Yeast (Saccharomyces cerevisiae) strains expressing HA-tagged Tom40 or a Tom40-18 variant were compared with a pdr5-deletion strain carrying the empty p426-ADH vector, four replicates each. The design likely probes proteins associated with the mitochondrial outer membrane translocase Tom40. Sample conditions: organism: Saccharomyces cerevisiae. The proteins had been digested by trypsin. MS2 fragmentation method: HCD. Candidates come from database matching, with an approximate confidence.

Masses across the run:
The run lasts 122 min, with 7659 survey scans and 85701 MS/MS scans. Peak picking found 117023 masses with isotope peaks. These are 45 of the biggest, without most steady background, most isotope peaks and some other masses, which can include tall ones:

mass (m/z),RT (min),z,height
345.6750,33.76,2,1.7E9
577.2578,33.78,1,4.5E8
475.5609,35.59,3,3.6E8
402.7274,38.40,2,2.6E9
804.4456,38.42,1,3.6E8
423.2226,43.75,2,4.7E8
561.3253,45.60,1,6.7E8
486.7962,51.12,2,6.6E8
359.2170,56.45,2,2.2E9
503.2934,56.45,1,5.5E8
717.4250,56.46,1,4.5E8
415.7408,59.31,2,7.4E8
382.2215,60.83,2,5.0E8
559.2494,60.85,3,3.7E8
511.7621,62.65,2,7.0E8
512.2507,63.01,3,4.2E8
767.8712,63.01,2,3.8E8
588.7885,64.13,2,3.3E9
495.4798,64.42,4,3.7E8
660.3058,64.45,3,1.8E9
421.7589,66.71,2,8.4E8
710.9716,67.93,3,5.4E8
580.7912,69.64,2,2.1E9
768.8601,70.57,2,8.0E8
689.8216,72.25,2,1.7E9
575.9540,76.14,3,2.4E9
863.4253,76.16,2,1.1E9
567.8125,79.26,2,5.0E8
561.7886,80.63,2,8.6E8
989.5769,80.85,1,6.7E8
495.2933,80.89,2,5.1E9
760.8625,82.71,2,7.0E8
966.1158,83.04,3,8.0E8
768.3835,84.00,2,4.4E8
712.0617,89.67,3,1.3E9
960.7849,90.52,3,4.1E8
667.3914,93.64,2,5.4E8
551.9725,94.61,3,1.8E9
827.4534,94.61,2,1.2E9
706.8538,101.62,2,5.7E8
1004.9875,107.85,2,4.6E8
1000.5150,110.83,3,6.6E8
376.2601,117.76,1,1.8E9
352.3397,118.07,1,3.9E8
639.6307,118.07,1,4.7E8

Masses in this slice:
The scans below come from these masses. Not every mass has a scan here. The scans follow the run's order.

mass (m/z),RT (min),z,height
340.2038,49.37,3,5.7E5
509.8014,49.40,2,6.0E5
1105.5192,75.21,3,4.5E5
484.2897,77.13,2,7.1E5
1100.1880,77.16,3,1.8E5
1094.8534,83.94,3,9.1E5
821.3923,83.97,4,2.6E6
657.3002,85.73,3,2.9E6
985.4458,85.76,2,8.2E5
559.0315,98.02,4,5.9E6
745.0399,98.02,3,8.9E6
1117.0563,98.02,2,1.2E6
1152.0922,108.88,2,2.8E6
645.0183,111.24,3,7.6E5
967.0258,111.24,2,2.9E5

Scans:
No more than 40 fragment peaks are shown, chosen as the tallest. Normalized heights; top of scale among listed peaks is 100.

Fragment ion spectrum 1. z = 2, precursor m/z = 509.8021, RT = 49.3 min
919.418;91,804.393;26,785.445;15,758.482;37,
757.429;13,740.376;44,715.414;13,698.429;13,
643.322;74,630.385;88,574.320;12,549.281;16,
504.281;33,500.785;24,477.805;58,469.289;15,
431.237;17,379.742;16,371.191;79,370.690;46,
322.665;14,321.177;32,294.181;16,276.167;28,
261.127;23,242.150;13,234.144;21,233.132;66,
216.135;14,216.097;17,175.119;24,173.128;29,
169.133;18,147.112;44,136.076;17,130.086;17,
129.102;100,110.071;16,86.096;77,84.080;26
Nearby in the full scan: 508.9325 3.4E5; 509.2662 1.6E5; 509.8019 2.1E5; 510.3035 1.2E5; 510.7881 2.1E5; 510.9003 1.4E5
Potential peptides:
#1 M(ox)IKPVISSK (99%)
Annotation: imm K-NH3 at 84.08 | imm L/I at 86.10 | y1-H2O at 129.10 | y1-NH3 at 130.09 | y1 at 147.11 | y2-H2O at 216.14 | a2 at 233.13 | y2 at 234.14 | b2 at 261.13 | y3 at 321.18 | y7^2 at 379.74 | parent-CH4SO^2 at 477.81 | y6 at 630.39 | b6 at 698.43 | y7 at 758.48 | b7 at 785.45

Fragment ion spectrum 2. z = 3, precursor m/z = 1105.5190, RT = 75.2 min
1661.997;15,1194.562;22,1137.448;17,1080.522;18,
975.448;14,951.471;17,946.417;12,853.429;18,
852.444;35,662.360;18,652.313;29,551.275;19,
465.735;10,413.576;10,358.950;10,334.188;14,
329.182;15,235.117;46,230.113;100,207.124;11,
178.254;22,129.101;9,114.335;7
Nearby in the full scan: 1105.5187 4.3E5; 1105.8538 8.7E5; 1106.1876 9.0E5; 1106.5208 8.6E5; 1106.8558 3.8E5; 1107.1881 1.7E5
Potential peptides:
#1 TQVPHVYTM[+15.9949]SPTKEEM[+15.9949]TQNEVSITC[+71.0371]MVK (90%)
Annotation: y1-H2O at 129.10 | int. PH-CO at 207.12 | b2 at 230.11 | int. PH at 235.12 | b3 at 329.18 | int. VPH at 334.19 | y4 at 551.28 | y5 at 652.31 | b6 at 662.36 | y7 at 852.44 | b16^2 at 946.42 | y9 at 1080.52 | y10 at 1194.56

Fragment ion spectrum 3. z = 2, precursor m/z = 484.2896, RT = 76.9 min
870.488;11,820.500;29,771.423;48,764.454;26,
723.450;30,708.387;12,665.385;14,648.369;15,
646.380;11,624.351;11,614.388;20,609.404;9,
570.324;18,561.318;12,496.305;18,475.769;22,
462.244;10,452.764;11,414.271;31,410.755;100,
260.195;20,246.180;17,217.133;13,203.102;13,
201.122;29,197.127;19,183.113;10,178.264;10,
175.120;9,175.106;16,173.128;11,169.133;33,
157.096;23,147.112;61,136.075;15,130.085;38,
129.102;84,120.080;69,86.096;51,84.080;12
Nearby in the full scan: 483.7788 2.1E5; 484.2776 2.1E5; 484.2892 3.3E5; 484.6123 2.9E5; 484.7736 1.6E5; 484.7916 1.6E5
Potential peptides:
#1 FPNLHVLK (99%)
Annotation: imm K-NH3 at 84.08 | imm L/I at 86.10 | imm F at 120.08 | y1-H2O at 129.10 | y1-NH3 at 130.09 | y1 at 147.11 | a2 at 217.13 | y2 at 260.20 | y7^2 at 410.76 | int. PNLH at 462.24 | parent-NH3^2 at 475.77 | y5 at 609.40 | y6 at 723.45 | y7 at 820.50

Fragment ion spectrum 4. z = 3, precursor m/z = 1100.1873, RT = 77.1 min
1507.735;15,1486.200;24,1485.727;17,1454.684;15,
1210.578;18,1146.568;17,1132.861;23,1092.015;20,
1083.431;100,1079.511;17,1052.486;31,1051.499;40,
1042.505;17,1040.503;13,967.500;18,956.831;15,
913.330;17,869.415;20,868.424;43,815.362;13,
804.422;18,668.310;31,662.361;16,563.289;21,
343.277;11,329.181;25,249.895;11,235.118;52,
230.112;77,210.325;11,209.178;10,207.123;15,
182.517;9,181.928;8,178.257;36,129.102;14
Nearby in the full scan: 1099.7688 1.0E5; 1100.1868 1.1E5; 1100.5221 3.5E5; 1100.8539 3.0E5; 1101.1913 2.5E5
Relative to scan 2, the neutral mass is about 16.00 Da lighter. Shared peaks include that scan's b2, b3 and b6.
Potential peptides:
#1 TQVPHVYTMSPTKEEMTQNEVSITC[+71.0371]M[+15.9949]VK (90%)
Annotation: y1-H2O at 129.10 | b2 at 230.11 | b3 at 329.18 | b5 at 563.29 | b6 at 662.36 | y5 at 668.31 | y7-CH4SO at 804.42 | y7 at 868.42 | y8 at 967.50 | y9-NH3 at 1079.51 | y10 at 1210.58

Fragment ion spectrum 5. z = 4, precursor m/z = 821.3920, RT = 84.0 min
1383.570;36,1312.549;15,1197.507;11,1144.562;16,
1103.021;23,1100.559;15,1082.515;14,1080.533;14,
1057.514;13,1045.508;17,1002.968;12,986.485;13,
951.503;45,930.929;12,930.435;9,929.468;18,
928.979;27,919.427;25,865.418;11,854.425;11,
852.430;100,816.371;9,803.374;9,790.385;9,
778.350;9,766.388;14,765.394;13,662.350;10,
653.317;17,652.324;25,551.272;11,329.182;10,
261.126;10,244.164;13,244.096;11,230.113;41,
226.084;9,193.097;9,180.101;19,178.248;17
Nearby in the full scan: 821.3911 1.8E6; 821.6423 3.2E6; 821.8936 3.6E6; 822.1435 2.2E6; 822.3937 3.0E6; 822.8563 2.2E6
Against scan 4, this peptide measures about 16.00 Da lighter. Recurring here: that scan's b2, b3 and b6. Moved by the same mass: scan 4's y5 to 652.32, y7 to 852.43, y8 to 951.50.
Potential peptides:
#1 TQVPHVYTMSPTKEEMTQNEVSITC[+71.0371]MVK (90%)
Annotation: b2 at 230.11 | b3 at 329.18 | y4 at 551.27 | y5 at 652.32 | y11-NH3^2 at 653.32 | b6 at 662.35 | y6 at 765.39 | y7 at 852.43 | b16^2 at 930.44 | b16^2 iso1 at 930.93 | y8 at 951.50 | b9 at 1057.51 | y9 at 1080.53 | b10 at 1144.56

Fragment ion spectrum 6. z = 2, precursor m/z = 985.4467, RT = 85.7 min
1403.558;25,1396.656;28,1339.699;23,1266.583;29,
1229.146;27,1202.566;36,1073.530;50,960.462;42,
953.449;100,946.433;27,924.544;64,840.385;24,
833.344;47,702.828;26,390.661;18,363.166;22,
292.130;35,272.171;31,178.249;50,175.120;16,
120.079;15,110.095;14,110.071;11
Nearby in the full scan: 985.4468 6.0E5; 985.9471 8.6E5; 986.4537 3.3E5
Potential peptides:
#1 SGFAFGHELGNM(ox)FAESPR (90%)
Annotation: imm H at 110.07 | imm F at 120.08 | y1 at 175.12 | y2 at 272.17 | b3 at 292.13 | b4 at 363.17 | b8 at 833.34 | b9 at 946.43 | parent-CH4SO^2 at 953.45 | y10-CH4SO at 1073.53 | y11 at 1266.58 | y13-CH4SO at 1396.66

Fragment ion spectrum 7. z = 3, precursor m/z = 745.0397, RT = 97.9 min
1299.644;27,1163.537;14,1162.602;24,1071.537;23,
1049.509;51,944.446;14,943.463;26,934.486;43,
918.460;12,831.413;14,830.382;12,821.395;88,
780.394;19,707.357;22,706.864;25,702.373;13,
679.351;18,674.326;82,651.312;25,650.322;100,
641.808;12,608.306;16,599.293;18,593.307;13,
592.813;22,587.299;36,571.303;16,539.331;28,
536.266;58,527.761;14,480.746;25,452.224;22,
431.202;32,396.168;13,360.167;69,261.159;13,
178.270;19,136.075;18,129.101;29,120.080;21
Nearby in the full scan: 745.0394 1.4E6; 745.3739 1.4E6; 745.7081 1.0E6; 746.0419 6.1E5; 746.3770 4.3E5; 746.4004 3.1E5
Potential peptides:
#1 LKDNHATYQLDLFSGVAHGF (99%)
Annotation: imm F at 120.08 | imm Y at 136.08 | int. LF at 261.16 | y3 at 360.17 | y4 at 431.20 | b9-NH3^2 at 527.76 | b9^2 at 536.27 | y6 at 587.30 | b10^2 at 592.81 | b5 at 608.31 | b11-NH3^2 at 641.81 | b11^2 at 650.32 | y7 at 674.33 | b6 at 679.35 | b12^2 at 706.86 | b7 at 780.39 | y8 at 821.40 | y9 at 934.49 | b8 at 943.46 | y10 at 1049.51 | b9 at 1071.54 | y11 at 1162.60 | b11 at 1299.64

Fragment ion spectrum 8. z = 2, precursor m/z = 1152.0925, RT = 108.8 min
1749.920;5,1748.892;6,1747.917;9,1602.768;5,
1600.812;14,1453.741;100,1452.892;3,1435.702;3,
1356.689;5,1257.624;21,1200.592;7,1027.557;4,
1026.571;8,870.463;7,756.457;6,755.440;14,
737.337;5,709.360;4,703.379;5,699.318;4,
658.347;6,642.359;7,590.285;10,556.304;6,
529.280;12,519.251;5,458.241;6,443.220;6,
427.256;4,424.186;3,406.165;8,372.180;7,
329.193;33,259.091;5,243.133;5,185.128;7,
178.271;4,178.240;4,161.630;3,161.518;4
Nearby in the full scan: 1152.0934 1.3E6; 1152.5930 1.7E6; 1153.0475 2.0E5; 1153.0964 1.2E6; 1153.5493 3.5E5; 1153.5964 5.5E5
Potential peptides:
#1 LALEEFFPVGC[+71.0371]GVDIIAEPGR (90%)
Annotation: b2 at 185.13 | int. LE at 243.13 | int. EE at 259.09 | y3 at 329.19 | int. LEE at 372.18 | int. EFF at 424.19 | b4 at 427.26 | y4 at 458.24 | y5 at 529.28 | b5 at 556.30 | y6 at 642.36 | b6 at 703.38 | y7 at 755.44 | y8 at 870.46 | y10 at 1026.57 | y11 at 1200.59 | y12 at 1257.62 | y13 at 1356.69 | y14 at 1453.74 | y15 at 1600.81 | y16 at 1747.92

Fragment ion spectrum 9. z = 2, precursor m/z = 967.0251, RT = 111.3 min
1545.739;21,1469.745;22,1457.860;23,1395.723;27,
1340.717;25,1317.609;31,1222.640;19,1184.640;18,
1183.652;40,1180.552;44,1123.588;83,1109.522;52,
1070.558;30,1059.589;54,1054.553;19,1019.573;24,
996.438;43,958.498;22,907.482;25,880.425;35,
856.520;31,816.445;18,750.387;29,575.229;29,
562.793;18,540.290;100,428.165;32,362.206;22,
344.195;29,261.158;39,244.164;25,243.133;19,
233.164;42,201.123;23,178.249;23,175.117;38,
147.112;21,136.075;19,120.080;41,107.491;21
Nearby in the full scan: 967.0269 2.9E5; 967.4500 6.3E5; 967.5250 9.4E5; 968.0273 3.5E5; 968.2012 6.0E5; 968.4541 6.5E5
Potential peptides:
#1 ARDLFPALWIPDLFMK (90%)
Annotation: imm F at 120.08 | y1 at 147.11 | y6 at 750.39 | parent-NH3^2 at 958.50 | b9 at 1070.56 | b10 at 1183.65 | b12 at 1395.72

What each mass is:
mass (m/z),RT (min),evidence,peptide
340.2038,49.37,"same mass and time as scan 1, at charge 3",M(ox)IKPVISSK
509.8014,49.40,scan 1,M(ox)IKPVISSK
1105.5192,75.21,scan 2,TQVPHVYTM[+15.9949]SPTKEEM[+15.9949]TQNEVSITC[+71.0371]MVK
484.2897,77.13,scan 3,FPNLHVLK
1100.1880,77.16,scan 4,TQVPHVYTMSPTKEEMTQNEVSITC[+71.0371]M[+15.9949]VK
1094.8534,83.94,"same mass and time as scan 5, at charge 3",TQVPHVYTMSPTKEEMTQNEVSITC[+71.0371]MVK
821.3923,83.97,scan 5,TQVPHVYTMSPTKEEMTQNEVSITC[+71.0371]MVK
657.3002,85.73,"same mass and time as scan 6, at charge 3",SGFAFGHELGNM(ox)FAESPR
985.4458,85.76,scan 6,SGFAFGHELGNM(ox)FAESPR
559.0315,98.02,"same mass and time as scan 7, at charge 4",LKDNHATYQLDLFSGVAHGF
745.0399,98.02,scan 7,LKDNHATYQLDLFSGVAHGF
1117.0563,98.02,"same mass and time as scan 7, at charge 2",LKDNHATYQLDLFSGVAHGF
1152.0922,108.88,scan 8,LALEEFFPVGC[+71.0371]GVDIIAEPGR
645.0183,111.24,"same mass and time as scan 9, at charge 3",ARDLFPALWIPDLFMK
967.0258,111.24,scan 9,ARDLFPALWIPDLFMK